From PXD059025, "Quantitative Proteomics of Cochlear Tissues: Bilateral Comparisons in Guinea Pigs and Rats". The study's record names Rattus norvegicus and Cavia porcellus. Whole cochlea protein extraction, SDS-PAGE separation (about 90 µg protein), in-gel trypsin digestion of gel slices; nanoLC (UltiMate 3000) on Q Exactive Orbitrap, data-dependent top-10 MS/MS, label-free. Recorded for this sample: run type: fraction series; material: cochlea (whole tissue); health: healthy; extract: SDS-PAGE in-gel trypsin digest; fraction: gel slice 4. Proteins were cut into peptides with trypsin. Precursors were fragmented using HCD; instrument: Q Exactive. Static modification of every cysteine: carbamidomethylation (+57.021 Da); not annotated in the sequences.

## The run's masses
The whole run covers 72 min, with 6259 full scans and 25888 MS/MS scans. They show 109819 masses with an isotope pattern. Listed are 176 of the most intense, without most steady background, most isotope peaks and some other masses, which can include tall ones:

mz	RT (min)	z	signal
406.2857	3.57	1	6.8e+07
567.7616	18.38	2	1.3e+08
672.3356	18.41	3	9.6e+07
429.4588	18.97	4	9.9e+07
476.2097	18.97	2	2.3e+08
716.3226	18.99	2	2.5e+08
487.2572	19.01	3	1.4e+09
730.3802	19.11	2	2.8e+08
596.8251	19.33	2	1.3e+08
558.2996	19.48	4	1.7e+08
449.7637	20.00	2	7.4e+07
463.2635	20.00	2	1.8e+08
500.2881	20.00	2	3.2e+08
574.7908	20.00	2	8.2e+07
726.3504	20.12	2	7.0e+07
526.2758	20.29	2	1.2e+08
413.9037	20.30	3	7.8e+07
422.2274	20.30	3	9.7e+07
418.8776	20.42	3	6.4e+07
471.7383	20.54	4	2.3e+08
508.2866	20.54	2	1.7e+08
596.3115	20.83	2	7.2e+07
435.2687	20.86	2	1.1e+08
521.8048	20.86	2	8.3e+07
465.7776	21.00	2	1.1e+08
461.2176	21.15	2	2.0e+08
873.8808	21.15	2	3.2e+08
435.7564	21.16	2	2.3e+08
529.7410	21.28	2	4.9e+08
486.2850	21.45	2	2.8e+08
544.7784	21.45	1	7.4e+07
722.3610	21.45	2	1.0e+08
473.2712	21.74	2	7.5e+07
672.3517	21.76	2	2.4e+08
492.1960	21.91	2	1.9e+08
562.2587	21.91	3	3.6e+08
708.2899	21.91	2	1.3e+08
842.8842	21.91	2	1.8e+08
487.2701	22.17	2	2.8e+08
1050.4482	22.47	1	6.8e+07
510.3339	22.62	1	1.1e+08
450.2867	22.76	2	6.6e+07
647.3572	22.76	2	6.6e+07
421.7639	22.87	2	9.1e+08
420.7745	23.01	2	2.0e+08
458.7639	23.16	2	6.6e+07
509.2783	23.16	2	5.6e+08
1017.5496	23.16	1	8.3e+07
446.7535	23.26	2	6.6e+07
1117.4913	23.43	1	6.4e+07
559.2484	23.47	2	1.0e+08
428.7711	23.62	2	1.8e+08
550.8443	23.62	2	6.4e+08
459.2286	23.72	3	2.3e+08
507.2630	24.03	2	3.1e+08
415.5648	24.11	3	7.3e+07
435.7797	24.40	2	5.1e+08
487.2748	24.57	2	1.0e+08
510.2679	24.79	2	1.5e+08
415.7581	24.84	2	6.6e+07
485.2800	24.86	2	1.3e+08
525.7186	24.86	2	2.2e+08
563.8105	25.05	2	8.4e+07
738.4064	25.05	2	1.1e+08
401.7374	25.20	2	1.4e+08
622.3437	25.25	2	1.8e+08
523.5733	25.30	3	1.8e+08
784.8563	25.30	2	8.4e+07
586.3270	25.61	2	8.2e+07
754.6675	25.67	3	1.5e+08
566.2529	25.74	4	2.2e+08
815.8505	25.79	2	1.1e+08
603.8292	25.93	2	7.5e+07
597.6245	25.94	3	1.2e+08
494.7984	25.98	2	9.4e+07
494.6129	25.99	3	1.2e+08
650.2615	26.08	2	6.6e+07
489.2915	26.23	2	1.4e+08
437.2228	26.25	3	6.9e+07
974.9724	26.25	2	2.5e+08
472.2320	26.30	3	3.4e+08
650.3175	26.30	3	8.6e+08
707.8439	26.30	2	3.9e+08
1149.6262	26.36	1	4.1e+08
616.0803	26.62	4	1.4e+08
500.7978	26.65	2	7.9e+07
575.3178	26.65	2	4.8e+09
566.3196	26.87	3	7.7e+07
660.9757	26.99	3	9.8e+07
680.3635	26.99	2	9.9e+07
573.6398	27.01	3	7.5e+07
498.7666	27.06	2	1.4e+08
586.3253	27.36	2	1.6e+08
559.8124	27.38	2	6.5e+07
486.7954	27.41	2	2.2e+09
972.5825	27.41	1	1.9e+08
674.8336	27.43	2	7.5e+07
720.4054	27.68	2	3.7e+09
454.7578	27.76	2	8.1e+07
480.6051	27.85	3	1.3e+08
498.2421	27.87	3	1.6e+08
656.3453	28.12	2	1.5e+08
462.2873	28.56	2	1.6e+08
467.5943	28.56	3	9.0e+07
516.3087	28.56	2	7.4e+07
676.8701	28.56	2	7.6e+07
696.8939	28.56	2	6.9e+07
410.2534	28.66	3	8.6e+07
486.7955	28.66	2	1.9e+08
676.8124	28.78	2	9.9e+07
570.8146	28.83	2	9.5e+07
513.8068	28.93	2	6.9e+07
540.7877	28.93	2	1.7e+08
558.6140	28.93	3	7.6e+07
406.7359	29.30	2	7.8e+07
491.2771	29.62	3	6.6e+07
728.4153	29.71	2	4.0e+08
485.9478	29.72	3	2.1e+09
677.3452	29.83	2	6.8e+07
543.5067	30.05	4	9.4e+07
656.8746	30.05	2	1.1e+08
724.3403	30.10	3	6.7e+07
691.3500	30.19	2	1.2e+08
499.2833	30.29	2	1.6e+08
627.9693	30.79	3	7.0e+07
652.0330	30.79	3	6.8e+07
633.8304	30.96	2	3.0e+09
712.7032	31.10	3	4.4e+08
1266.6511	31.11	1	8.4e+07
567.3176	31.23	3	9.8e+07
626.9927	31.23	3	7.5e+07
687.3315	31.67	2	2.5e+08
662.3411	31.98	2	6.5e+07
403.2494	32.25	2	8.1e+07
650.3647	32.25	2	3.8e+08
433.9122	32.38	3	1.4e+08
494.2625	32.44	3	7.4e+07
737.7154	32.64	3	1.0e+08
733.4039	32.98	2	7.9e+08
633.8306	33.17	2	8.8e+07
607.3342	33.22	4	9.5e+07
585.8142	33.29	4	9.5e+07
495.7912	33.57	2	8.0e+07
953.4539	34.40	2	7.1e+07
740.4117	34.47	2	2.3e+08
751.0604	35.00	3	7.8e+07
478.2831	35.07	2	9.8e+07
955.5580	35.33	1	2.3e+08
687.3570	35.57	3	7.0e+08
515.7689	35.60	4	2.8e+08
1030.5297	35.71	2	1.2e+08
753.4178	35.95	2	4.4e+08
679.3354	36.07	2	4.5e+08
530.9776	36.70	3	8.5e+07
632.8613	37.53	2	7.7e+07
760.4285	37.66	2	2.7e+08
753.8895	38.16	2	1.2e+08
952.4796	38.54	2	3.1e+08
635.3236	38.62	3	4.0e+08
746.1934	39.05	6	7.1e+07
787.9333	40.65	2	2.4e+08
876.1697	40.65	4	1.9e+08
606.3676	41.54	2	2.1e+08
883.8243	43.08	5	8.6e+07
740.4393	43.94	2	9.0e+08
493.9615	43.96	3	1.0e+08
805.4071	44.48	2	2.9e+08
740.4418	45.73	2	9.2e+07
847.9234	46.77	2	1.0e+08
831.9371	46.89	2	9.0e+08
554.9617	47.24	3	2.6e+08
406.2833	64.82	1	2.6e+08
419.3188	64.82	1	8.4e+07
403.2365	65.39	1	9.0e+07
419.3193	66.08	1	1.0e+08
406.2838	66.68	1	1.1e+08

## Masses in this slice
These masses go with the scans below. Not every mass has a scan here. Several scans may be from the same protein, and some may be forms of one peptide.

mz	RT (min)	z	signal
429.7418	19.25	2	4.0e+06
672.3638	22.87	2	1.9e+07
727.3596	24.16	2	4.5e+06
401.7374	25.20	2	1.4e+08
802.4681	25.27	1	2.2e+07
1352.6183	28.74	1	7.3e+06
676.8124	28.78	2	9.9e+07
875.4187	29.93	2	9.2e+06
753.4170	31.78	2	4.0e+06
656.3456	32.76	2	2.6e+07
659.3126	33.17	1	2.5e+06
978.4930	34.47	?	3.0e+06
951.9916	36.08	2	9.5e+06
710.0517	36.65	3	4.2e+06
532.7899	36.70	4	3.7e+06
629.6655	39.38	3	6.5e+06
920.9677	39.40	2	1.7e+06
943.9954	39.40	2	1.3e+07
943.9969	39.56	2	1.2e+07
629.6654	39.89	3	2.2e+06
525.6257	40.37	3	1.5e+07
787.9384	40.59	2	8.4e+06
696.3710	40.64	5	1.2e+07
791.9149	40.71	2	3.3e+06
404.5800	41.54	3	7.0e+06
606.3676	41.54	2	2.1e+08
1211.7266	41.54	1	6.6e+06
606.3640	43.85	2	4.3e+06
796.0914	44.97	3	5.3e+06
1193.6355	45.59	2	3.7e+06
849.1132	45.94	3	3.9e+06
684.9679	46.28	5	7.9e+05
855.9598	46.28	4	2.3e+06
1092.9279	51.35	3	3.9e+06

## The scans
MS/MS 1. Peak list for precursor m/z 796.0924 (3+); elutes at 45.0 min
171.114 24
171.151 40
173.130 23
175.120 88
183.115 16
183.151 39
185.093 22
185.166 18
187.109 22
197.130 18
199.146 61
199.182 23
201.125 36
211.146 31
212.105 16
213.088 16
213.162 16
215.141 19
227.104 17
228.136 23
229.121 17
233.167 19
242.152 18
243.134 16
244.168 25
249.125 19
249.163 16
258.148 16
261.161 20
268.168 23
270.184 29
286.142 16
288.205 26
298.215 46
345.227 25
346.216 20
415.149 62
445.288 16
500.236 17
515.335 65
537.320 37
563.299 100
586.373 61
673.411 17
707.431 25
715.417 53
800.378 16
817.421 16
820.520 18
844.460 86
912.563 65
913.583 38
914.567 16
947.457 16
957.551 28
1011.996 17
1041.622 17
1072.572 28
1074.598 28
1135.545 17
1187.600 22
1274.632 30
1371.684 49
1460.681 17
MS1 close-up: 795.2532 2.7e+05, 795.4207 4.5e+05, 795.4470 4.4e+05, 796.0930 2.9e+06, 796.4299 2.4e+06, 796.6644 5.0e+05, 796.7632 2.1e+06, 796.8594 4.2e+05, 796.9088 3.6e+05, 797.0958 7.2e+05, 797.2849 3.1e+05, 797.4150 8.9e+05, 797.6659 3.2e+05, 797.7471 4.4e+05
Rank 1: VVVVFIDGWPSDDIEEAGIVAR, almost certain, 99%
Fragment annotation: 175.120 [y1]; 844.460 [y8]; 515.335 [y5]; 415.149 [internal PSDD]; 199.146 [b2]; 586.373 [y6]; 715.417 [y7]; 1371.684 [y13]; 298.215 [b3]; 171.151 [a2]; 1274.632 [y12]; 270.184 [internal GIV]; 957.551 [y9]; 1072.572 [y10]; 345.227 [y3]; 1187.600 [y11]; 346.216 [internal VVF]; 242.152 [internal AGI]; 445.288 [internal VVVF]; 286.142 [internal IDG]

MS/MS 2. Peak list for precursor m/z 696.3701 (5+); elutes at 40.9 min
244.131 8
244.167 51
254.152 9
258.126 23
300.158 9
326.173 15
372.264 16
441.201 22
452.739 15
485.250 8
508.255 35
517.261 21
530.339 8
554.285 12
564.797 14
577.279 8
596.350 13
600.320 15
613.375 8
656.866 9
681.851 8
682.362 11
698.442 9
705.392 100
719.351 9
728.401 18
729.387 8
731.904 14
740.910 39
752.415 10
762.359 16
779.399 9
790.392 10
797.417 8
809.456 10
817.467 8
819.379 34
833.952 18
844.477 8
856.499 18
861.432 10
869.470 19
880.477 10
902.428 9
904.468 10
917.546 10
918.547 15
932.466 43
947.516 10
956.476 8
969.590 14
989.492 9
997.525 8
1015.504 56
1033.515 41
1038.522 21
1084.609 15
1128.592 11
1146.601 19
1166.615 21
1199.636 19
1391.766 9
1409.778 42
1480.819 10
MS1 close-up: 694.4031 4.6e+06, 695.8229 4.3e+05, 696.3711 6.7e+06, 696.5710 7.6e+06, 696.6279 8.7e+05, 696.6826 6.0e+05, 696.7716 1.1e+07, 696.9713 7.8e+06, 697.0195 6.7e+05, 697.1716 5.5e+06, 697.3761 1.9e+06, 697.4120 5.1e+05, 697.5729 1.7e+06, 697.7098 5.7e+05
Rank 1: not identified

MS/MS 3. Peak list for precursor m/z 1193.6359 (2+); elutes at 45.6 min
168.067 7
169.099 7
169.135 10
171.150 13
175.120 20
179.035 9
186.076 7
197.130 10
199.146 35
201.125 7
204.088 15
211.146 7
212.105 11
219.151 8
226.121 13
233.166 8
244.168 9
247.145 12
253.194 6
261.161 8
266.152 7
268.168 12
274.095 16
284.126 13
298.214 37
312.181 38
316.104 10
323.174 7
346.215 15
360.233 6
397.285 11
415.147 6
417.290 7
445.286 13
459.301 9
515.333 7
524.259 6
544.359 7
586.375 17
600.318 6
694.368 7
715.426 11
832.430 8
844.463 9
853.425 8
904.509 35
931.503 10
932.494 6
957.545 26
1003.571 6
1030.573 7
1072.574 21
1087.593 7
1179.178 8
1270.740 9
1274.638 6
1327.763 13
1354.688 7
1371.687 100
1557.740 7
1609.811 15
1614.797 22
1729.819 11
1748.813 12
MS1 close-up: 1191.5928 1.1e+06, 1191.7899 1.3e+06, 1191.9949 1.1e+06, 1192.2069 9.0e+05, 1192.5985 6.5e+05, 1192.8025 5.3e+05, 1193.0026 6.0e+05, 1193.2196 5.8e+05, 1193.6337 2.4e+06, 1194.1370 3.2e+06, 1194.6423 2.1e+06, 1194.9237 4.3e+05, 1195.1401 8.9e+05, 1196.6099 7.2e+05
The same neutral mass as scan 1, at another charge. Recurring here: that scan's y5, y6, y7, y8, y9, y10, y12 and y13.
Rank 1: VVVVFIDGWPSDDIEEAGIVAR, almost certain, 99%
Fragment annotation: 1371.687 [y13]; 298.214 [b3]; 199.146 [b2]; 957.545 [y9]; 1614.797 [y15]; 1072.574 [y10]; 175.120 [y1]; 586.375 [y6]; 346.215 [internal VVF]; 171.150 [a2]; 445.286 [internal VVVF]; 247.145 [internal VF]; 1729.819 [y16]; 715.426 [y7]; 397.285 [b4]; 844.463 [y8]; 459.301 [internal VVFI]; 233.166 [internal FI-CO]; 261.161 [internal FI]; 219.151 [internal VF-CO]; 515.333 [y5]; 544.359 [b5]; 1274.638 [y12]; 415.147 [internal PSDD]; 360.233 [internal VFI]

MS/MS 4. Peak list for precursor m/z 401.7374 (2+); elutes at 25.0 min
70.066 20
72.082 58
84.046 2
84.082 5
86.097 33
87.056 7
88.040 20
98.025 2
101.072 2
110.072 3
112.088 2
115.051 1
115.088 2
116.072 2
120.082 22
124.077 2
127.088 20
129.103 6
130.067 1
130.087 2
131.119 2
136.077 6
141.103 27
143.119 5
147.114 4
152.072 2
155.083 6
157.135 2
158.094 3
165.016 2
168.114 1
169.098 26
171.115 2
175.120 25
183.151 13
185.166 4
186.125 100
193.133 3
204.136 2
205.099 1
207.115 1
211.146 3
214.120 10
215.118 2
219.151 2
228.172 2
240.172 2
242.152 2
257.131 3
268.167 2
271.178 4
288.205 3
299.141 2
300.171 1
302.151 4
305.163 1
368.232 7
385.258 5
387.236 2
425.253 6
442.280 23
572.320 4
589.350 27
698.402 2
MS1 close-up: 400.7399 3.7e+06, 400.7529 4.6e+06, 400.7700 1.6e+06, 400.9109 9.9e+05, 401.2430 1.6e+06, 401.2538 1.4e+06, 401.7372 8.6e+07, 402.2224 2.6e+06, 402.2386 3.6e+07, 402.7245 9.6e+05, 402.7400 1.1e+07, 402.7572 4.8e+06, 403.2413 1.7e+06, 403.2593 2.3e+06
Rank 1: NVFGPIR, almost certain, 99%
Fragment annotation: 186.125 [a2]; 72.082 [immonium V]; 86.097 [immonium L/I]; 589.350 [y5]; 175.120 [y1]; 442.280 [y4]; 120.082 [immonium F]; 70.066 [immonium P]; 127.088 [internal GP-CO]; 183.151 [internal PI-CO]; 214.120 [b2]; 368.232 [y3-NH3]; 87.056 [a1]; 155.083 [internal GP]; 425.253 [y4-NH3]; 385.258 [y3]; 302.151 [internal FGP]; 572.320 [y5-NH3]; 271.178 [y2-NH3]; 211.146 [internal PI]; 158.094 [y1-NH3]; 288.205 [y2]; 112.088 [immonium R-NH3]; 268.167 [internal GPI]; 205.099 [internal FG]

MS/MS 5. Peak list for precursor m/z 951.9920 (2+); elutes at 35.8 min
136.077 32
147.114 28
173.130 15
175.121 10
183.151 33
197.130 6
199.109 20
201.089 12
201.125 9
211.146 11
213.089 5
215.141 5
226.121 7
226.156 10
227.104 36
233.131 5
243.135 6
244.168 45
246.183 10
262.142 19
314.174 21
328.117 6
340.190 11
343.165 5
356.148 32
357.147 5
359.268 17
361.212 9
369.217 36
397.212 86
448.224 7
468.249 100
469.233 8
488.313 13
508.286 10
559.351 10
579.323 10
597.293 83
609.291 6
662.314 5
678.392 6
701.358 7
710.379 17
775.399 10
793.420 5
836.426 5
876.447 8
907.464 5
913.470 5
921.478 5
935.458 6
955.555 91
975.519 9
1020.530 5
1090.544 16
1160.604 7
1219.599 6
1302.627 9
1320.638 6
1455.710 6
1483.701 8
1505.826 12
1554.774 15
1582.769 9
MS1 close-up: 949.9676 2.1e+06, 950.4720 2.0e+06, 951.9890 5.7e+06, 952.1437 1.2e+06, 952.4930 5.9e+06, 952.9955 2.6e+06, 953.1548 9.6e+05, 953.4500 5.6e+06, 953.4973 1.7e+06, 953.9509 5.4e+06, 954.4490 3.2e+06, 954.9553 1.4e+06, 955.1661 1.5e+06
Rank 1: PIPEELGM(ox)VQDVAFVDK, highly likely, 85%
Fragment annotation: 183.151 [a2]; 147.114 [y1]; 262.142 [y2]; 211.146 [b2]; 579.323 [y5]; 508.286 [y4]; 775.399 [y7-H2O]; 361.212 [y3]; 1160.604 [y11-CH4SO]; 678.392 [y6]; 793.420 [y7]; 921.478 [y8]; 1020.530 [y9]

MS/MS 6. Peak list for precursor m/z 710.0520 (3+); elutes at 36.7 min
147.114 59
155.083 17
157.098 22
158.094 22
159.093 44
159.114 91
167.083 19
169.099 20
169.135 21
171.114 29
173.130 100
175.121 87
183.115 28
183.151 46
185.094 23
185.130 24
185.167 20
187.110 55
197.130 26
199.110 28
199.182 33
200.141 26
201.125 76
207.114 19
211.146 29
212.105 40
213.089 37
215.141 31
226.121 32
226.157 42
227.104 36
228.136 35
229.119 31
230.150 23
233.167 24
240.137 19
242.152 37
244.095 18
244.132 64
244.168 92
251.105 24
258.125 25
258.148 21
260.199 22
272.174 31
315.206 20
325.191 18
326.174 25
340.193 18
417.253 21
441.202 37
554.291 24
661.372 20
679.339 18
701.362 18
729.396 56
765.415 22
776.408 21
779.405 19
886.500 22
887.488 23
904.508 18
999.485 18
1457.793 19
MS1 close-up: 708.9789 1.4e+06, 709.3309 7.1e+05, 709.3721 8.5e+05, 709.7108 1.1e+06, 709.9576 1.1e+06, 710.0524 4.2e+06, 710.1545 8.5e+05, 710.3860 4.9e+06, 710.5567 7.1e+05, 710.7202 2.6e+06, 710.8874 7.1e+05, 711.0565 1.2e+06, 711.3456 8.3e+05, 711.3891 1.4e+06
Rank 1: SVGVAWAPLDDLKDMASKPK, highly likely, 90%
Fragment annotation: 244.168 [y2]; 159.114 [a2]; 244.132 [b3]; 147.114 [y1]; 729.396 [y13++]; 187.110 [b2]; 159.093 [immonium W]; 226.157 [y2-H2O]; 441.202 [internal PLDD]; 228.136 [internal GVA]; 226.121 [b3-H2O]; 326.174 [internal PLD]; 554.291 [internal PLDDL]; 230.150 [y4++]; 887.488 [y8-NH3]; 886.500 [y8-H2O]; 776.408 [y7]; 661.372 [y6]; 169.099 [b2-H2O]; 1457.793 [y13]; 904.508 [y8]; 325.191 [b4-H2O]

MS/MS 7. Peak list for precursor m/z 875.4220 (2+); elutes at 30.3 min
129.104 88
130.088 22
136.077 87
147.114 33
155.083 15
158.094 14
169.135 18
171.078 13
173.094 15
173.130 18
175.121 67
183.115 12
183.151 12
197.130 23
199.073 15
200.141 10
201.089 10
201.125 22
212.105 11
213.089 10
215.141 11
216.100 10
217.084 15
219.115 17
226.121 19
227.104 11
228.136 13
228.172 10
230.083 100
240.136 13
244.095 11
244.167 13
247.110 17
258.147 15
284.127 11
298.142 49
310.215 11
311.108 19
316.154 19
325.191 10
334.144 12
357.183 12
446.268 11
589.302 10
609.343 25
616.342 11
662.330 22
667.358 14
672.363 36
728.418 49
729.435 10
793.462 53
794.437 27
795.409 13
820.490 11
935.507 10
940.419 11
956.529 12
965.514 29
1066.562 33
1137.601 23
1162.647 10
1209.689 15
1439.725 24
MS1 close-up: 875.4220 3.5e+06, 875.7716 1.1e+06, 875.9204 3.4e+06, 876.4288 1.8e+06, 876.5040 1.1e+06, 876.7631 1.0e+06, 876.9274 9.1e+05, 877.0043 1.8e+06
Rank 1: YM(ox)SGGTATGDAISFTVR, highly likely, 90%
Fragment annotation: 136.077 [immonium Y]; 175.121 [y1]; 793.462 [y7]; 1066.562 [y10]; 965.514 [y9]; 609.343 [y5]; 1439.725 [y15]; 1137.601 [y11]; 311.108 [b2]; 247.110 [b2-CH4SO]; 158.094 [y1-NH3]; 357.183 [internal GDAI]; 334.144 [b3-CH4SO]; 244.095 [internal GDA]; 216.100 [internal GGT]

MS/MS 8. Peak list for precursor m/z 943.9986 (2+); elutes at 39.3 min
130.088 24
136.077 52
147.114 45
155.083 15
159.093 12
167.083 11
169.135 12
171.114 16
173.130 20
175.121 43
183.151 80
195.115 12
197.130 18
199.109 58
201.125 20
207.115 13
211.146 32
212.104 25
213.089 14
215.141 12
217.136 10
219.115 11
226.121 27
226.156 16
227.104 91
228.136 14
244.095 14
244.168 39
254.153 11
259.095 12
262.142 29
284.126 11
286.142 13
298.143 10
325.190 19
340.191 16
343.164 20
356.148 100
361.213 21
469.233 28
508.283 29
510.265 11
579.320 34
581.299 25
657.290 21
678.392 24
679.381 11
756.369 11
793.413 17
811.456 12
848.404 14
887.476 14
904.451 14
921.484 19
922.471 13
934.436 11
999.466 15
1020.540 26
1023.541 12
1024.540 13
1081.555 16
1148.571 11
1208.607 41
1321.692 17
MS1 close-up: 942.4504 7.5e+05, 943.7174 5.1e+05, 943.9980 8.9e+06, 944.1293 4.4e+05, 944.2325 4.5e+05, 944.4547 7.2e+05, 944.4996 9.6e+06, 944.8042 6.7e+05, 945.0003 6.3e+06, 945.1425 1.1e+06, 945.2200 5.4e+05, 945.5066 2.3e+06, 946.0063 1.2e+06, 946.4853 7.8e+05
Relative to scan 5, the neutral mass is about 15.99 Da lighter. The peaks in common include that scan's y2, y3, y4, y5, y6, y7, y8 and y9.
Rank 1: PIPEELGMVQDVAFVDK, almost certain, 99%
Fragment annotation: 356.148 [internal PEE]; 183.151 [a2]; 147.114 [y1]; 1208.607 [y11]; 579.320 [y5]; 211.146 [b2]; 508.283 [y4]; 262.142 [y2]; 469.233 [internal IPEE]; 1020.540 [y9]; 678.392 [y6]; 130.088 [y1-NH3]; 361.213 [y3]; 343.164 [internal VQD]; 921.484 [y8]; 793.413 [y7]; 1321.692 [y12]; 340.191 [internal IPE]; 904.451 [y8-NH3]; 286.142 [internal DVA]; 679.381 [b6]

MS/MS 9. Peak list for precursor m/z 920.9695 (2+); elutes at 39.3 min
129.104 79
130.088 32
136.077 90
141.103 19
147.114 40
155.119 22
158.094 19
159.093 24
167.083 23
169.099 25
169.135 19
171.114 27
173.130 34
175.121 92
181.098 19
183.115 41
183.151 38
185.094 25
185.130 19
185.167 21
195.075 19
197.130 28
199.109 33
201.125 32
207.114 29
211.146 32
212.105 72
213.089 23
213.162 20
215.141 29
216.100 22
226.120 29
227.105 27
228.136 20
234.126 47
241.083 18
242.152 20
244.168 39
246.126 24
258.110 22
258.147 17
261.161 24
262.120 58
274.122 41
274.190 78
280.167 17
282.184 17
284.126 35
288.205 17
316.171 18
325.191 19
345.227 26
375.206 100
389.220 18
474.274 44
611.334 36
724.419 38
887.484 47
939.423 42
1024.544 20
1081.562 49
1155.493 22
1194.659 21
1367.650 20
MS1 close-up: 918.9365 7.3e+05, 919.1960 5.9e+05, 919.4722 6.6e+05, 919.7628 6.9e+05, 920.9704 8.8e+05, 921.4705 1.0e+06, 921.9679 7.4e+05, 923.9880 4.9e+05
Rank 1: NFLVIVTDGQSYDDVR, almost certain, 99%
Fragment annotation: 375.206 [b3]; 175.121 [y1]; 136.077 [immonium Y]; 274.190 [y2]; 262.120 [b2]; 234.126 [a2]; 474.274 [b4]; 939.423 [y8]; 1155.493 [y10]; 1367.650 [y12]; 158.094 [y1-NH3]; 389.220 [y3]

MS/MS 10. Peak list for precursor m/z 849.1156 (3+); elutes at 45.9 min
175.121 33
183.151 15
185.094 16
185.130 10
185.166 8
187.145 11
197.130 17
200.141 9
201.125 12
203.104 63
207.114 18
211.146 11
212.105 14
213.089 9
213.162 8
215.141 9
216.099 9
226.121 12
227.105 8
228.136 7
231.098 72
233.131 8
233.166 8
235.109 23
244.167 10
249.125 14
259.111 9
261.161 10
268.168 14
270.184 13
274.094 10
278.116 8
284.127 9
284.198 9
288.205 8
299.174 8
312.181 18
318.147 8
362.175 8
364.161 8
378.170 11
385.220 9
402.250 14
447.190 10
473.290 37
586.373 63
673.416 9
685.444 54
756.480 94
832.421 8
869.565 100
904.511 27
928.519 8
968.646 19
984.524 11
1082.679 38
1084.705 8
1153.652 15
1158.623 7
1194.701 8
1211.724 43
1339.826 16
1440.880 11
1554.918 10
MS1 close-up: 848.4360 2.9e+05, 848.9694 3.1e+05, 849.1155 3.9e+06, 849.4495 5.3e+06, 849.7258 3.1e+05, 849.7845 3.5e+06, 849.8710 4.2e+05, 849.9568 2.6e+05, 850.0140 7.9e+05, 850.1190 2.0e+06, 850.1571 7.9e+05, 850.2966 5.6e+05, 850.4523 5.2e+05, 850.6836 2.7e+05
Rank 1: TEFSFTDYNTKENVLAVLANIR, almost certain, 99%
Fragment annotation: 869.565 [y8]; 756.480 [y7]; 231.098 [b2]; 203.104 [a2]; 586.373 [y5]; 685.444 [y6]; 1211.724 [y11]; 1082.679 [y10]; 473.290 [y4]; 175.121 [y1]; 235.109 [internal FS]; 207.114 [internal FS-CO]; 1339.826 [y12]; 249.125 [internal FT]; 402.250 [y3]; 378.170 [b3]; 1440.880 [y13]; 185.130 [internal LA]; 1554.918 [y14]; 447.190 [b4-H2O]; 385.220 [y3-NH3]; 213.089 [b2-H2O]; 216.099 [internal NT]; 284.198 [internal VLA]; 200.141 [internal NI-CO]; 299.174 [internal LAN]; 213.162 [internal VL]; 1194.701 [y11-NH3]; 185.166 [internal VL-CO]; 278.116 [internal YN]; 288.205 [y2]; 228.136 [internal NI]

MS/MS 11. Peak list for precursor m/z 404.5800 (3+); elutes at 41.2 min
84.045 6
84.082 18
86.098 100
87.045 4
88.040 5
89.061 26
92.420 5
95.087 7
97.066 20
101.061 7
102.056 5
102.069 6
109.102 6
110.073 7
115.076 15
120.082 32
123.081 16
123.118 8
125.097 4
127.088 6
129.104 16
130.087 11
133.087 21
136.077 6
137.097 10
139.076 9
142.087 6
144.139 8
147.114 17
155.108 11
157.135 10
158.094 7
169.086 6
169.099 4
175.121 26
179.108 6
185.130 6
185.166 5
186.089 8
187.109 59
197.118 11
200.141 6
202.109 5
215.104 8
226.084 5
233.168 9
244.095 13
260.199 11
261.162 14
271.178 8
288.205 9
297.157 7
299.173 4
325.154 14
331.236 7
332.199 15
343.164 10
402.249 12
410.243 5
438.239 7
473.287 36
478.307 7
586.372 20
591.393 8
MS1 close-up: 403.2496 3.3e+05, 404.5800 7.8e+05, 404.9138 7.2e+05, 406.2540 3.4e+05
Relative to scan 10, the neutral mass is about 1333.61 Da lighter. Recurring here: that scan's y1, y2, y3, y4 and y5.
Rank 1: ENVLAVLANIR, almost certain, 99%
Fragment annotation: 86.098 [immonium L/I]; 473.287 [y4]; 175.121 [y1]; 586.372 [y5]; 325.154 [b3-H2O]; 244.095 [b2]; 402.249 [y3]; 343.164 [b3]; 288.205 [y2]; 271.178 [y2-NH3]; 158.094 [y1-NH3]; 438.239 [b4-H2O]; 84.045 [immonium E-H2O]; 226.084 [b2-H2O]; 102.056 [a1]; 299.173 [internal LAN]

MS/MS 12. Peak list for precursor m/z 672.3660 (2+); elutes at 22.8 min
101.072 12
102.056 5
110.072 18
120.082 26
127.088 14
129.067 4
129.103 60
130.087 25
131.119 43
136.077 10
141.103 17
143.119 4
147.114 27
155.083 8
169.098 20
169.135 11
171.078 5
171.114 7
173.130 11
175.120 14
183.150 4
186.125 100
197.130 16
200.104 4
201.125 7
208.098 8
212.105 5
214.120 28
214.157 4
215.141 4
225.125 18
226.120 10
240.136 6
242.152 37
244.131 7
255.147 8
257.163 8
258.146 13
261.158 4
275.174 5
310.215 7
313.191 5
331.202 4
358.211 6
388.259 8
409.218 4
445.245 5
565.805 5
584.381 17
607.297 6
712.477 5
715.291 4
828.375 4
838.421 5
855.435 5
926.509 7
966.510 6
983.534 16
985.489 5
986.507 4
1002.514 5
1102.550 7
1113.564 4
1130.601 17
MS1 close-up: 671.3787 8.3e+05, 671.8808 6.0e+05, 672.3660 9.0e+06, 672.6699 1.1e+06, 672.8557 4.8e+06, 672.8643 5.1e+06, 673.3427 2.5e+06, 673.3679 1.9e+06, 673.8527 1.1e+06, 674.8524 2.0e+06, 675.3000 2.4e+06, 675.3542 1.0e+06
Relative to scan 4, the neutral mass is about 541.26 Da heavier. Shared peaks include scan 4's b2. Shifted by that mass: that scan's y3 to 926.509 (y8 here), y4 to 983.534 (y9 here), y5 to 1130.601 (y10 here).
Rank 1: NVFGPIRDSPNK, almost certain, 99%
Fragment annotation: 186.125 [a2]; 129.103 [y1-H2O]; 214.120 [b2]; 147.114 [y1]; 120.082 [immonium F]; 130.087 [y1-NH3]; 1130.601 [y10]; 983.534 [y9]; 244.131 [y2-NH3]; 926.509 [y8]; 966.510 [y9-NH3]; 358.211 [y3]; 565.805 [y10++]; 445.245 [y4]; 261.158 [y2]; 986.507 [b9]

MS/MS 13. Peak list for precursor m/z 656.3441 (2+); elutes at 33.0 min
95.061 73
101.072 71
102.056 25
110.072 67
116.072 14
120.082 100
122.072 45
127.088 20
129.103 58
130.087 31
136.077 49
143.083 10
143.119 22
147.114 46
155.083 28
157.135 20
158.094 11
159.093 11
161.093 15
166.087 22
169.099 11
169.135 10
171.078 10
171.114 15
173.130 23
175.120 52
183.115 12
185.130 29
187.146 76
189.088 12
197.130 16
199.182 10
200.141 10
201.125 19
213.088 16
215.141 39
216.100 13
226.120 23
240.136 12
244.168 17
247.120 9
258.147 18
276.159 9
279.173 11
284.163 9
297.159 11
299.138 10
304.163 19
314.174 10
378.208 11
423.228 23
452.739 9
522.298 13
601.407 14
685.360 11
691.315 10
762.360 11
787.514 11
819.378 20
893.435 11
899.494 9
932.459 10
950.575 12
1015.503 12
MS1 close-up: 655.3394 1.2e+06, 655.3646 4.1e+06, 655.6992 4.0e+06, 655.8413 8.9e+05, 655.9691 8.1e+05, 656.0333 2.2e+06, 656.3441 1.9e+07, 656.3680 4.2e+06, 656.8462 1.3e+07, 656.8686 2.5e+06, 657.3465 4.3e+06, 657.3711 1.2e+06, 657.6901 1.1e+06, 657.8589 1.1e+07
Rank 1: GPAAAAHDAGITIF, highly likely, 90%
Fragment annotation: 120.082 [immonium F]; 110.072 [immonium H]; 155.083 [b2]; 226.120 [b3]; 166.087 [y1]; 127.088 [a2]; 819.378 [b10]; 1015.503 [b12-H2O]; 240.136 [internal PAA]; 762.360 [b9]; 279.173 [y2]; 297.159 [b4]; 932.459 [b11]; 691.315 [b8]

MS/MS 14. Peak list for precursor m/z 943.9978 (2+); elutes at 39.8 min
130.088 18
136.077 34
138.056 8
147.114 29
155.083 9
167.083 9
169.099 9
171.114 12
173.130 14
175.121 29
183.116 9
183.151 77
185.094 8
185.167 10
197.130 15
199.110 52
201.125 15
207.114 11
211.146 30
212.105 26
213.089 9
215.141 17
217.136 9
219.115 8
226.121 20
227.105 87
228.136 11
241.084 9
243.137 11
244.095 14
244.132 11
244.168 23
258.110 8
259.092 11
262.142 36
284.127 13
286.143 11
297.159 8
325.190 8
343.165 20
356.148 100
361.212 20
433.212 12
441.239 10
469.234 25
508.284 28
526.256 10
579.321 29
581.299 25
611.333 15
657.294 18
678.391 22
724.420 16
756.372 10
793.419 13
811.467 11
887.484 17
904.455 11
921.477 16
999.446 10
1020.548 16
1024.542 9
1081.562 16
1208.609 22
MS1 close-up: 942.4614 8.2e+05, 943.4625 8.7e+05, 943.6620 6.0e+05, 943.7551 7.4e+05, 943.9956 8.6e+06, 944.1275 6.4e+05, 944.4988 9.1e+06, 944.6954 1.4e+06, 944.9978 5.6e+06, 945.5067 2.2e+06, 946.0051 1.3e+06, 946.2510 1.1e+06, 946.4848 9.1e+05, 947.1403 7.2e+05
Same precursor as scan 8. Recurring here: that scan's y3, y4, y5, y6, y7, y8, y9 and y11.
Rank 1: PIPEELGMVQDVAFVDK, almost certain, 99%
Fragment annotation: 356.148 [internal PEE]; 183.151 [a2]; 262.142 [y2]; 211.146 [b2]; 579.321 [y5]; 147.114 [y1]; 508.284 [y4]; 469.234 [internal IPEE]; 1208.609 [y11]; 678.391 [y6]; 361.212 [y3]; 343.165 [internal VQD]; 657.294 [internal PEELGM]; 130.088 [y1-NH3]; 1020.548 [y9]; 921.477 [y8]; 793.419 [y7]; 433.212 [internal DVAF]; 904.455 [y8-NH3]; 286.143 [internal DVA]; 244.132 [y2-H2O]; 526.256 [internal PEELG]

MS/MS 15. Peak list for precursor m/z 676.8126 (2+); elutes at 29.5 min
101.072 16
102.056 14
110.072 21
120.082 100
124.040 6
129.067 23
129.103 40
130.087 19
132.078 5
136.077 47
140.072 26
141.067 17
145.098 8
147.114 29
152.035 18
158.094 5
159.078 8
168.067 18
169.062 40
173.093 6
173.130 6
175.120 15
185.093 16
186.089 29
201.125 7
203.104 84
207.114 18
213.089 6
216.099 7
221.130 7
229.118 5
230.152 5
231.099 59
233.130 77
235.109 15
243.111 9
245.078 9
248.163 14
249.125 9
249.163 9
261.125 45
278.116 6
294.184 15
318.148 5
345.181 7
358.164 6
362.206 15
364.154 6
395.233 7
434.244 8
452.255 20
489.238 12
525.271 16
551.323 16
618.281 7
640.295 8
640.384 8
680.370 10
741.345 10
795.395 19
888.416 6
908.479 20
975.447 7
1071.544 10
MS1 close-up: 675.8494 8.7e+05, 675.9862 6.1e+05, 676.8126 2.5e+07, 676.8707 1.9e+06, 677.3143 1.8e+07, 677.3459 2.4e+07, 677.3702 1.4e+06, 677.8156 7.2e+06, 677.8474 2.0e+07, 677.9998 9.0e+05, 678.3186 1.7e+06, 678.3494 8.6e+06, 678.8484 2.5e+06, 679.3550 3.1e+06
Relative to scan 10, the neutral mass is about 1192.71 Da lighter. The peaks in common include scan 10's b2. Moved by the same mass: scan 10's y12 to 147.114 (y1 here), y13 to 248.163 (y2 here), y14 to 362.206 (y3 here).
Rank 1: TEFSFTDYNTK, almost certain, 99%
Fragment annotation: 120.082 [immonium F]; 203.104 [a2]; 231.099 [b2]; 136.077 [immonium Y]; 129.103 [y1-H2O]; 147.114 [y1]; 130.087 [y1-NH3]; 525.271 [y4]; 362.206 [y3]; 248.163 [y2]; 102.056 [immonium E]; 741.345 [y6]; 640.295 [y5]; 345.181 [y3-NH3]; 975.447 [y8]; 213.089 [b2-H2O]; 364.154 [internal EFS]; 888.416 [y7]; 230.152 [y2-H2O]
Apparently also in the isolation window: GQPYIDEVGTFK, charge 2, m/z 677.34; its peaks: 186.089 [b2]; 294.184 [y2]; 395.233 [y3]; 452.255 [y4]; 551.323 [y5]; 680.370 [y6]; 795.395 [y7]; 908.479 [y8]; 1071.544 [y9]

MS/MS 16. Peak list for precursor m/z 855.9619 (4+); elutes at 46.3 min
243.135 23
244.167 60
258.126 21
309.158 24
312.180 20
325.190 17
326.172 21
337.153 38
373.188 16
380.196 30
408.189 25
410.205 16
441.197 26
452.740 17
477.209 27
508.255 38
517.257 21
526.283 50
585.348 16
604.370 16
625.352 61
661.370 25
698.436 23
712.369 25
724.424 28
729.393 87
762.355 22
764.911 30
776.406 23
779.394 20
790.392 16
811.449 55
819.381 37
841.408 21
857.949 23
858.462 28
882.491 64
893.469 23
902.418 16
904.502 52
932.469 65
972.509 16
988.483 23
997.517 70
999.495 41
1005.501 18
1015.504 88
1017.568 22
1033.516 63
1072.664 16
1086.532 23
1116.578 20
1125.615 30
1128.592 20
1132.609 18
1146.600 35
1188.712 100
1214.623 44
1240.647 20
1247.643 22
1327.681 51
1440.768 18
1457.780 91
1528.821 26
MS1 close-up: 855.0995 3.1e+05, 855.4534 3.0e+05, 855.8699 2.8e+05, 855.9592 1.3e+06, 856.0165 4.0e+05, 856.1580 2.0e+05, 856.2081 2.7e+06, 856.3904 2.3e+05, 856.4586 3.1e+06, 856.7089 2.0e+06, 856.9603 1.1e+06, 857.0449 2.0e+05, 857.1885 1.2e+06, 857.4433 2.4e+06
Compared with scan 6, the neutral mass is about 1292.68 Da heavier. Recurring here: that scan's y2, y6, y7, y8, y13 and y13++.
Rank 1: GPAAAAHDAGITIFSVGVAWAPLDDLKDMASKPK, highly likely, 90%
Fragment annotation: 1457.780 [y13]; 1015.504 [b12-H2O]; 729.393 [y13++]; 932.469 [b11]; 1033.516 [b12]; 244.167 [y2]; 904.502 [y8]; 508.255 [b12-H2O++]; 337.153 [b8-H2O++]; 819.381 [b10]; 1146.600 [b13]; 764.911 [y14++]; 380.196 [y7-NH3++]; 1528.821 [y14]; 661.370 [y6]; 776.406 [y7]; 857.949 [y15++]; 893.469 [y16++]; 762.355 [b9]; 1017.568 [y9]; 1247.643 [y11]; 258.126 [internal AW]; 517.257 [b12++]; 326.172 [internal PLD]; 1128.592 [b13-H2O]; 1440.768 [y13-NH3]; 1132.609 [y10]

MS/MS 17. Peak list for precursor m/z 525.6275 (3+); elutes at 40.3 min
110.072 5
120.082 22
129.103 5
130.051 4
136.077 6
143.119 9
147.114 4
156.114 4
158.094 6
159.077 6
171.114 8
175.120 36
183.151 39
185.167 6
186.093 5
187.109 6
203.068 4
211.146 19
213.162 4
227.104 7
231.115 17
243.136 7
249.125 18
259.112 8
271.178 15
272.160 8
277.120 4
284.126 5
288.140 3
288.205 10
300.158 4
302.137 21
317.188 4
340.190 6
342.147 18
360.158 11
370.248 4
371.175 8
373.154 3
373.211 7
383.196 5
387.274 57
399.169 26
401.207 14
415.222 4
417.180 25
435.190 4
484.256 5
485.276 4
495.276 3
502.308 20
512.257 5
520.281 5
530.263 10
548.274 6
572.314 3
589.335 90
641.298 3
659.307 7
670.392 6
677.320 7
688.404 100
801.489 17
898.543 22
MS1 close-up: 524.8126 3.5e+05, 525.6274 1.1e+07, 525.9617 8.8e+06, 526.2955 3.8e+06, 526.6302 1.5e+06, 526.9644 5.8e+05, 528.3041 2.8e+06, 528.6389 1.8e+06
Rank 1: EFTGLEPIVSDVIR, almost certain, 99%
Fragment annotation: 688.404 [y6]; 589.335 [y5]; 387.274 [y3]; 183.151 [internal PI-CO]; 175.120 [y1]; 417.180 [b4-H2O]; 898.543 [y8]; 120.082 [immonium F]; 302.137 [internal VSD]; 211.146 [internal PI]; 249.125 [a2]; 801.489 [y7]; 271.178 [y2-NH3]; 401.207 [internal TGLE]; 360.158 [b3-H2O]; 288.205 [y2]; 530.263 [b5-H2O]; 143.119 [internal GL-CO]; 272.160 [internal TGL]; 171.114 [internal GL]; 259.112 [b2-H2O]; 659.307 [b6-H2O]; 243.136 [internal LE]; 227.104 [internal EP]; 677.320 [b6]; 548.274 [b5]; 185.167 [internal IV-CO]; 187.109 [internal VS]; 158.094 [y1-NH3]; 670.392 [y6-H2O]; 340.190 [internal LEP]; 159.077 [internal TG]; 520.281 [a5]; 284.126 [internal VSD-H2O]; 213.162 [internal IV]; 300.158 [internal GLE]; 415.222 [internal IVSD]; 485.276 [y4-NH3]; 370.248 [y3-NH3]; 277.120 [b2]; 435.190 [b4]; 203.068 [internal SD]; 572.314 [y5-NH3]

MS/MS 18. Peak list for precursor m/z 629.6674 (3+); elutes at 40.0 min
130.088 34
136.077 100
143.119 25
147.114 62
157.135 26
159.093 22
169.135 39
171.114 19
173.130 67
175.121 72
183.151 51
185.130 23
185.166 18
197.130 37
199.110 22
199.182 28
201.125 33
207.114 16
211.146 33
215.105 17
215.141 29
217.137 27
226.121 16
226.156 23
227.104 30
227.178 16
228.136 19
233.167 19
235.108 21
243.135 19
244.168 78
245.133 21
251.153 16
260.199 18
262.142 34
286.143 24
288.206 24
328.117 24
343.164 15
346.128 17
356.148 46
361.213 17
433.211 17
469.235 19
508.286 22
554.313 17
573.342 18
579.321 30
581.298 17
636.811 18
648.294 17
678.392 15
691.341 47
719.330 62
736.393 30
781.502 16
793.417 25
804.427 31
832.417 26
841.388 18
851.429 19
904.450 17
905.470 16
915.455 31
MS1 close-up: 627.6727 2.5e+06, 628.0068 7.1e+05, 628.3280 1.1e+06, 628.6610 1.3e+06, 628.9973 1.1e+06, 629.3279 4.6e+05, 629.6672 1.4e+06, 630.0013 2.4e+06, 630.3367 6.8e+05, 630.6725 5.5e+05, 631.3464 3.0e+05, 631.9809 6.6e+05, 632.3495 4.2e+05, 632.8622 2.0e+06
The same neutral mass as scan 14, in a different charge state and at about the same time. Recurring here: that scan's b2, y1, y2, y3, y4, y5, y6 and y7.
Rank 1: PIPEELGMVQDVAFVDK, almost certain, 99%
Fragment annotation: 147.114 [y1]; 183.151 [a2]; 356.148 [internal PEE]; 130.088 [y1-NH3]; 262.142 [y2]; 211.146 [b2]; 579.321 [y5]; 736.393 [b7]; 793.417 [y7]; 286.143 [internal DVA]; 508.286 [y4]; 469.235 [internal IPEE]; 361.213 [y3]; 904.450 [y8-NH3]; 433.211 [internal DVAF]; 678.392 [y6]; 343.164 [internal VQD]

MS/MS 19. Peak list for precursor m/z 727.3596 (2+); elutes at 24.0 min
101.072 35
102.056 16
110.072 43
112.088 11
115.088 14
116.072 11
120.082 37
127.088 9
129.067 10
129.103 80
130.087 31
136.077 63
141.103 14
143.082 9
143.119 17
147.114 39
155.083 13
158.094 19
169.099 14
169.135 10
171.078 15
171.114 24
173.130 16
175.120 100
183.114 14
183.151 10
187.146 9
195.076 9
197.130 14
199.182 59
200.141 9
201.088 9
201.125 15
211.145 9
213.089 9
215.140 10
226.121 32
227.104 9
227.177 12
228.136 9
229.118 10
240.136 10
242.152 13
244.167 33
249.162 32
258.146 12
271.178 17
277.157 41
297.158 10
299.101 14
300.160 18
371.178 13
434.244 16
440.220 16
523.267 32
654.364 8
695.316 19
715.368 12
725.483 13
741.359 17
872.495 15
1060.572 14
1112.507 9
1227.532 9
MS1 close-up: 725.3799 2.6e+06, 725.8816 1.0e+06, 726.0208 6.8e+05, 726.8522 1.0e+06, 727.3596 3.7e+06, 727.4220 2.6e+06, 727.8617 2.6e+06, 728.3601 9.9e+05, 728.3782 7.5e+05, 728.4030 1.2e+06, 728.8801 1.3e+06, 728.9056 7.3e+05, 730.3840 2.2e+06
Rank 1: LIDGSSSVGDSNFR, more likely than not, 70%
Fragment annotation: 175.120 [y1]; 199.182 [a2]; 120.082 [immonium F]; 523.267 [y4]; 695.316 [y6]; 158.094 [y1-NH3]; 227.177 [b2]; 112.088 [immonium R-NH3]; 1227.532 [y12]; 1112.507 [y11]

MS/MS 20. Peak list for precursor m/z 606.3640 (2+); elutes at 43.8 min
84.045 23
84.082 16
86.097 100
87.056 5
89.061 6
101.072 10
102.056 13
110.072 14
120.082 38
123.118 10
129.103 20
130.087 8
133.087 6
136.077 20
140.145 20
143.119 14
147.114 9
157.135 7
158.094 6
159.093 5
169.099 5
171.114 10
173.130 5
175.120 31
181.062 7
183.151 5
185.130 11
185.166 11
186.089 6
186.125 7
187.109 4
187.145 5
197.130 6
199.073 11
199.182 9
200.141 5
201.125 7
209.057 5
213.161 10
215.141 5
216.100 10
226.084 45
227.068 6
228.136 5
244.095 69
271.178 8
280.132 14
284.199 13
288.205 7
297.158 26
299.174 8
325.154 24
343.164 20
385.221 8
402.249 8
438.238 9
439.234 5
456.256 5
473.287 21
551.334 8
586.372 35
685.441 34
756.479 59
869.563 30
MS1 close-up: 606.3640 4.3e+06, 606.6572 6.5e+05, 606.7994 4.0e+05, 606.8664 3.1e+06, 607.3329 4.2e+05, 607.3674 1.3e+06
Same neutral mass as scan 11, in a different charge state, but 3 min later. Recurring here: scan 11's b2, b3, y1, y2, y3, y4 and y5.
Rank 1: ENVLAVLANIR, almost certain, 99%
Fragment annotation: 86.097 [immonium L/I]; 244.095 [b2]; 756.479 [y7]; 226.084 [b2-H2O]; 586.372 [y5]; 685.441 [y6]; 175.120 [y1]; 869.563 [y8]; 325.154 [b3-H2O]; 84.045 [immonium E-H2O]; 473.287 [y4]; 343.164 [b3]; 143.119 [internal AV-CO]; 284.199 [internal VLA]; 102.056 [a1]; 185.130 [internal LA]; 185.166 [internal VL-CO]; 213.161 [internal VL]; 171.114 [internal AV]; 216.100 [a2]; 438.238 [b4-H2O]; 299.174 [internal LAN]; 402.249 [y3]; 385.221 [y3-NH3]; 271.178 [y2-NH3]; 288.205 [y2]; 157.135 [internal LA-CO]; 158.094 [y1-NH3]; 186.089 [internal AN]; 227.068 [b2-NH3]; 228.136 [internal NI]; 87.056 [immonium N]; 456.256 [y4-NH3]; 200.141 [internal NI-CO]

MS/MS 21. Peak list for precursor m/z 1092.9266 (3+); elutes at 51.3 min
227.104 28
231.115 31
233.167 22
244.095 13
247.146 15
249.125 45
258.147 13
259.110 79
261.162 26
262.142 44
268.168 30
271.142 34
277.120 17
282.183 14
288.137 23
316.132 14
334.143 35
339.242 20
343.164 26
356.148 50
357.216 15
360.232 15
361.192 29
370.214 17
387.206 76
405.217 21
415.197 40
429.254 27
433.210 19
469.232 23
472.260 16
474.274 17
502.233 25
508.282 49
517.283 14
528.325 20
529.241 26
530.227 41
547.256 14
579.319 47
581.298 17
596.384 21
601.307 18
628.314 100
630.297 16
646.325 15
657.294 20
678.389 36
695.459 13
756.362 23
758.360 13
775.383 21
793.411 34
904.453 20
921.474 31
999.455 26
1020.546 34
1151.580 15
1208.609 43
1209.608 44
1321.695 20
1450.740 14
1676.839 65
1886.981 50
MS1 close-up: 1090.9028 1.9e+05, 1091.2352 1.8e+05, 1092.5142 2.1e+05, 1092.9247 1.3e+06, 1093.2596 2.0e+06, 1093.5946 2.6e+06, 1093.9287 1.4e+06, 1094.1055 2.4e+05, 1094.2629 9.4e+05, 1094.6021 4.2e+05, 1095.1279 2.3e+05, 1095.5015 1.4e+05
Compared with scan 8, the neutral mass is about 1389.78 Da heavier. The peaks in common include that scan's y4, y5, y6, y7, y8, y9, y11 and y12.
Rank 1: EFGVNVFIVSVAKPIPEELGMVQDVAFVDK, almost certain, 99%
Fragment annotation: 628.314 [b6-H2O]; 259.110 [b2-H2O]; 1676.839 [y15]; 356.148 [internal PEE]; 1886.981 [y17]; 508.282 [y4]; 579.319 [y5]; 249.125 [a2]; 262.142 [y2]; 1209.608 [y11 13C]; 1208.609 [y11]; 530.227 [b5-NH3]; 415.197 [b4-H2O]; 678.389 [y6]; 334.143 [b3]; 793.411 [y7]; 1020.546 [y9]; 271.142 [internal GVN]; 921.474 [y8]; 361.192 [internal NVF]; 227.104 [internal PE]; 343.164 [internal VQD]; 529.241 [b5-H2O]; 261.162 [internal FI]; 469.232 [internal IPEE]; 233.167 [internal FI-CO]; 775.383 [b7-H2O]; 405.217 [a4]; 1321.695 [y12]; 904.453 [y8-NH3]; 657.294 [internal PEELGM]; 339.242 [internal KPI]; 433.210 [b4]; 277.120 [b2]; 370.214 [internal GVNV]; 474.274 [internal NVFI]; 646.325 [b6]; 357.216 [internal VSVA]; 360.232 [internal VFI]; 1151.580 [y10]; 247.146 [internal VF]; 316.132 [b3-H2O]; 547.256 [b5]; 1450.740 [y13]; 258.147 [internal SVA]; 244.095 [internal QD]

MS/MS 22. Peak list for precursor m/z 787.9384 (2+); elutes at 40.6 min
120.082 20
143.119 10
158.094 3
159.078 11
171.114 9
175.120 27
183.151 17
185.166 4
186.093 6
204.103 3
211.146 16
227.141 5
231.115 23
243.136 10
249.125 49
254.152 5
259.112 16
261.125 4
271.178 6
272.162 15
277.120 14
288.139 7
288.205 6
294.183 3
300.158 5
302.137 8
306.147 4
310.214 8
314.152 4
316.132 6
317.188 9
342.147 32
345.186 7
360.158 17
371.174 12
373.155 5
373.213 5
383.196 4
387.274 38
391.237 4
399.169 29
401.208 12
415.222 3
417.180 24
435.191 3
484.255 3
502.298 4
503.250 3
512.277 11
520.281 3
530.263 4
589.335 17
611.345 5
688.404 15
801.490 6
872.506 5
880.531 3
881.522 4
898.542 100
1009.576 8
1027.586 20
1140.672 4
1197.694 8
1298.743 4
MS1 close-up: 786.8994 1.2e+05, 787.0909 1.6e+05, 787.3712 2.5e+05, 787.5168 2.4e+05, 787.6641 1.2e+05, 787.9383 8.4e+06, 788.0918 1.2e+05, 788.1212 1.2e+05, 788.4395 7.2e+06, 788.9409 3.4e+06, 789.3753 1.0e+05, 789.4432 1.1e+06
Same neutral mass as scan 17, at another charge and at about the same time. Shared peaks include that scan's b4, y1, y2, y3, y5, y6, y7 and y8.
Rank 1: EFTGLEPIVSDVIR, almost certain, 99%
Fragment annotation: 898.542 [y8]; 249.125 [a2]; 387.274 [y3]; 175.120 [y1]; 417.180 [b4-H2O]; 120.082 [immonium F]; 1027.586 [y9]; 183.151 [internal PI-CO]; 360.158 [b3-H2O]; 589.335 [y5]; 259.112 [b2-H2O]; 211.146 [internal PI]; 688.404 [y6]; 272.162 [internal TGL]; 277.120 [b2]; 401.208 [internal TGLE]; 159.078 [internal TG]; 512.277 [internal PIVSD]; 143.119 [internal GL-CO]; 243.136 [internal LE]; 171.114 [internal GL]; 302.137 [internal VSD]; 1197.694 [y11]; 1009.576 [y9-H2O]; 310.214 [internal PIV]; 288.139 [internal FTG-H2O]; 288.205 [y2]; 271.178 [y2-NH3]; 801.490 [y7]; 611.345 [internal PIVSDV]; 300.158 [internal GLE]; 254.152 [internal TGL-H2O]; 306.147 [internal FTG]; 530.263 [b5-H2O]; 881.522 [y8-NH3]; 1298.743 [y12]; 1140.672 [y10]; 502.298 [y4]; 158.094 [y1-NH3]; 415.222 [internal IVSD]; 880.531 [y8-H2O]; 435.191 [b4]

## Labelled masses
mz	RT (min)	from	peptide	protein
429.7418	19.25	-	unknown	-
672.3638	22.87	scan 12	NVFGPIRDSPNK	Coch
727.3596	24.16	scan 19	LIDGSSSVGDSNFR (uncertain)	Coch, if the peptide is right
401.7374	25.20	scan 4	NVFGPIR	Coch
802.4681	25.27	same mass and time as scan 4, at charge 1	NVFGPIR	Coch
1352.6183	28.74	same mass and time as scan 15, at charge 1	TEFSFTDYNTK	Coch
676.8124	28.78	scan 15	TEFSFTDYNTK	Coch
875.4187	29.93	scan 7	YM(ox)SGGTATGDAISFTVR	Coch
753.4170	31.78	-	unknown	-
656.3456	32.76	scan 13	GPAAAAHDAGITIF	Coch
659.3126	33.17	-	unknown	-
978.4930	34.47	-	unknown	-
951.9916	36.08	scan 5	PIPEELGM(ox)VQDVAFVDK	Coch
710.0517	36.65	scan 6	SVGVAWAPLDDLKDMASKPK	Coch
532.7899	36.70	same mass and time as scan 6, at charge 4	SVGVAWAPLDDLKDMASKPK	Coch
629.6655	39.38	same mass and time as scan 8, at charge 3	PIPEELGMVQDVAFVDK	Coch
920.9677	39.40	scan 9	NFLVIVTDGQSYDDVR	Coch
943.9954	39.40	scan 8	PIPEELGMVQDVAFVDK	Coch
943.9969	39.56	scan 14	PIPEELGMVQDVAFVDK	Coch
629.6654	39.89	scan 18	PIPEELGMVQDVAFVDK	Coch
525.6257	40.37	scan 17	EFTGLEPIVSDVIR	Coch
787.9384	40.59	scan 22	EFTGLEPIVSDVIR	Coch
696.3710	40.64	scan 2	unknown	-
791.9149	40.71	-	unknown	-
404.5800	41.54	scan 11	ENVLAVLANIR	Coch
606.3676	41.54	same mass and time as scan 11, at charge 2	ENVLAVLANIR	Coch
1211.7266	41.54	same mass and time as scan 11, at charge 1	ENVLAVLANIR	Coch
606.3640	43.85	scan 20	ENVLAVLANIR	Coch
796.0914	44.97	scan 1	VVVVFIDGWPSDDIEEAGIVAR	Coch
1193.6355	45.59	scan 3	VVVVFIDGWPSDDIEEAGIVAR	Coch
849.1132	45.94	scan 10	TEFSFTDYNTKENVLAVLANIR	Coch
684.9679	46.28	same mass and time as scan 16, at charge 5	GPAAAAHDAGITIFSVGVAWAPLDDLKDMASKPK	Coch
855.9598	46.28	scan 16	GPAAAAHDAGITIFSVGVAWAPLDDLKDMASKPK	Coch
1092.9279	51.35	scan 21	EFGVNVFIVSVAKPIPEELGMVQDVAFVDK	Coch

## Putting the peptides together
- Scans 1, 3, 4, 5, 6, 7, 8, 9, 10, 11, 12, 13, 14, 15, 16, 17, 18, 20, 21 and 22: 14 peptides of Cochlin (Coch, A0ABK0LJ20). These scans cover residues 294-345, 442-542 and 551-564 of its 575 residues. Scan 19 may belong here too.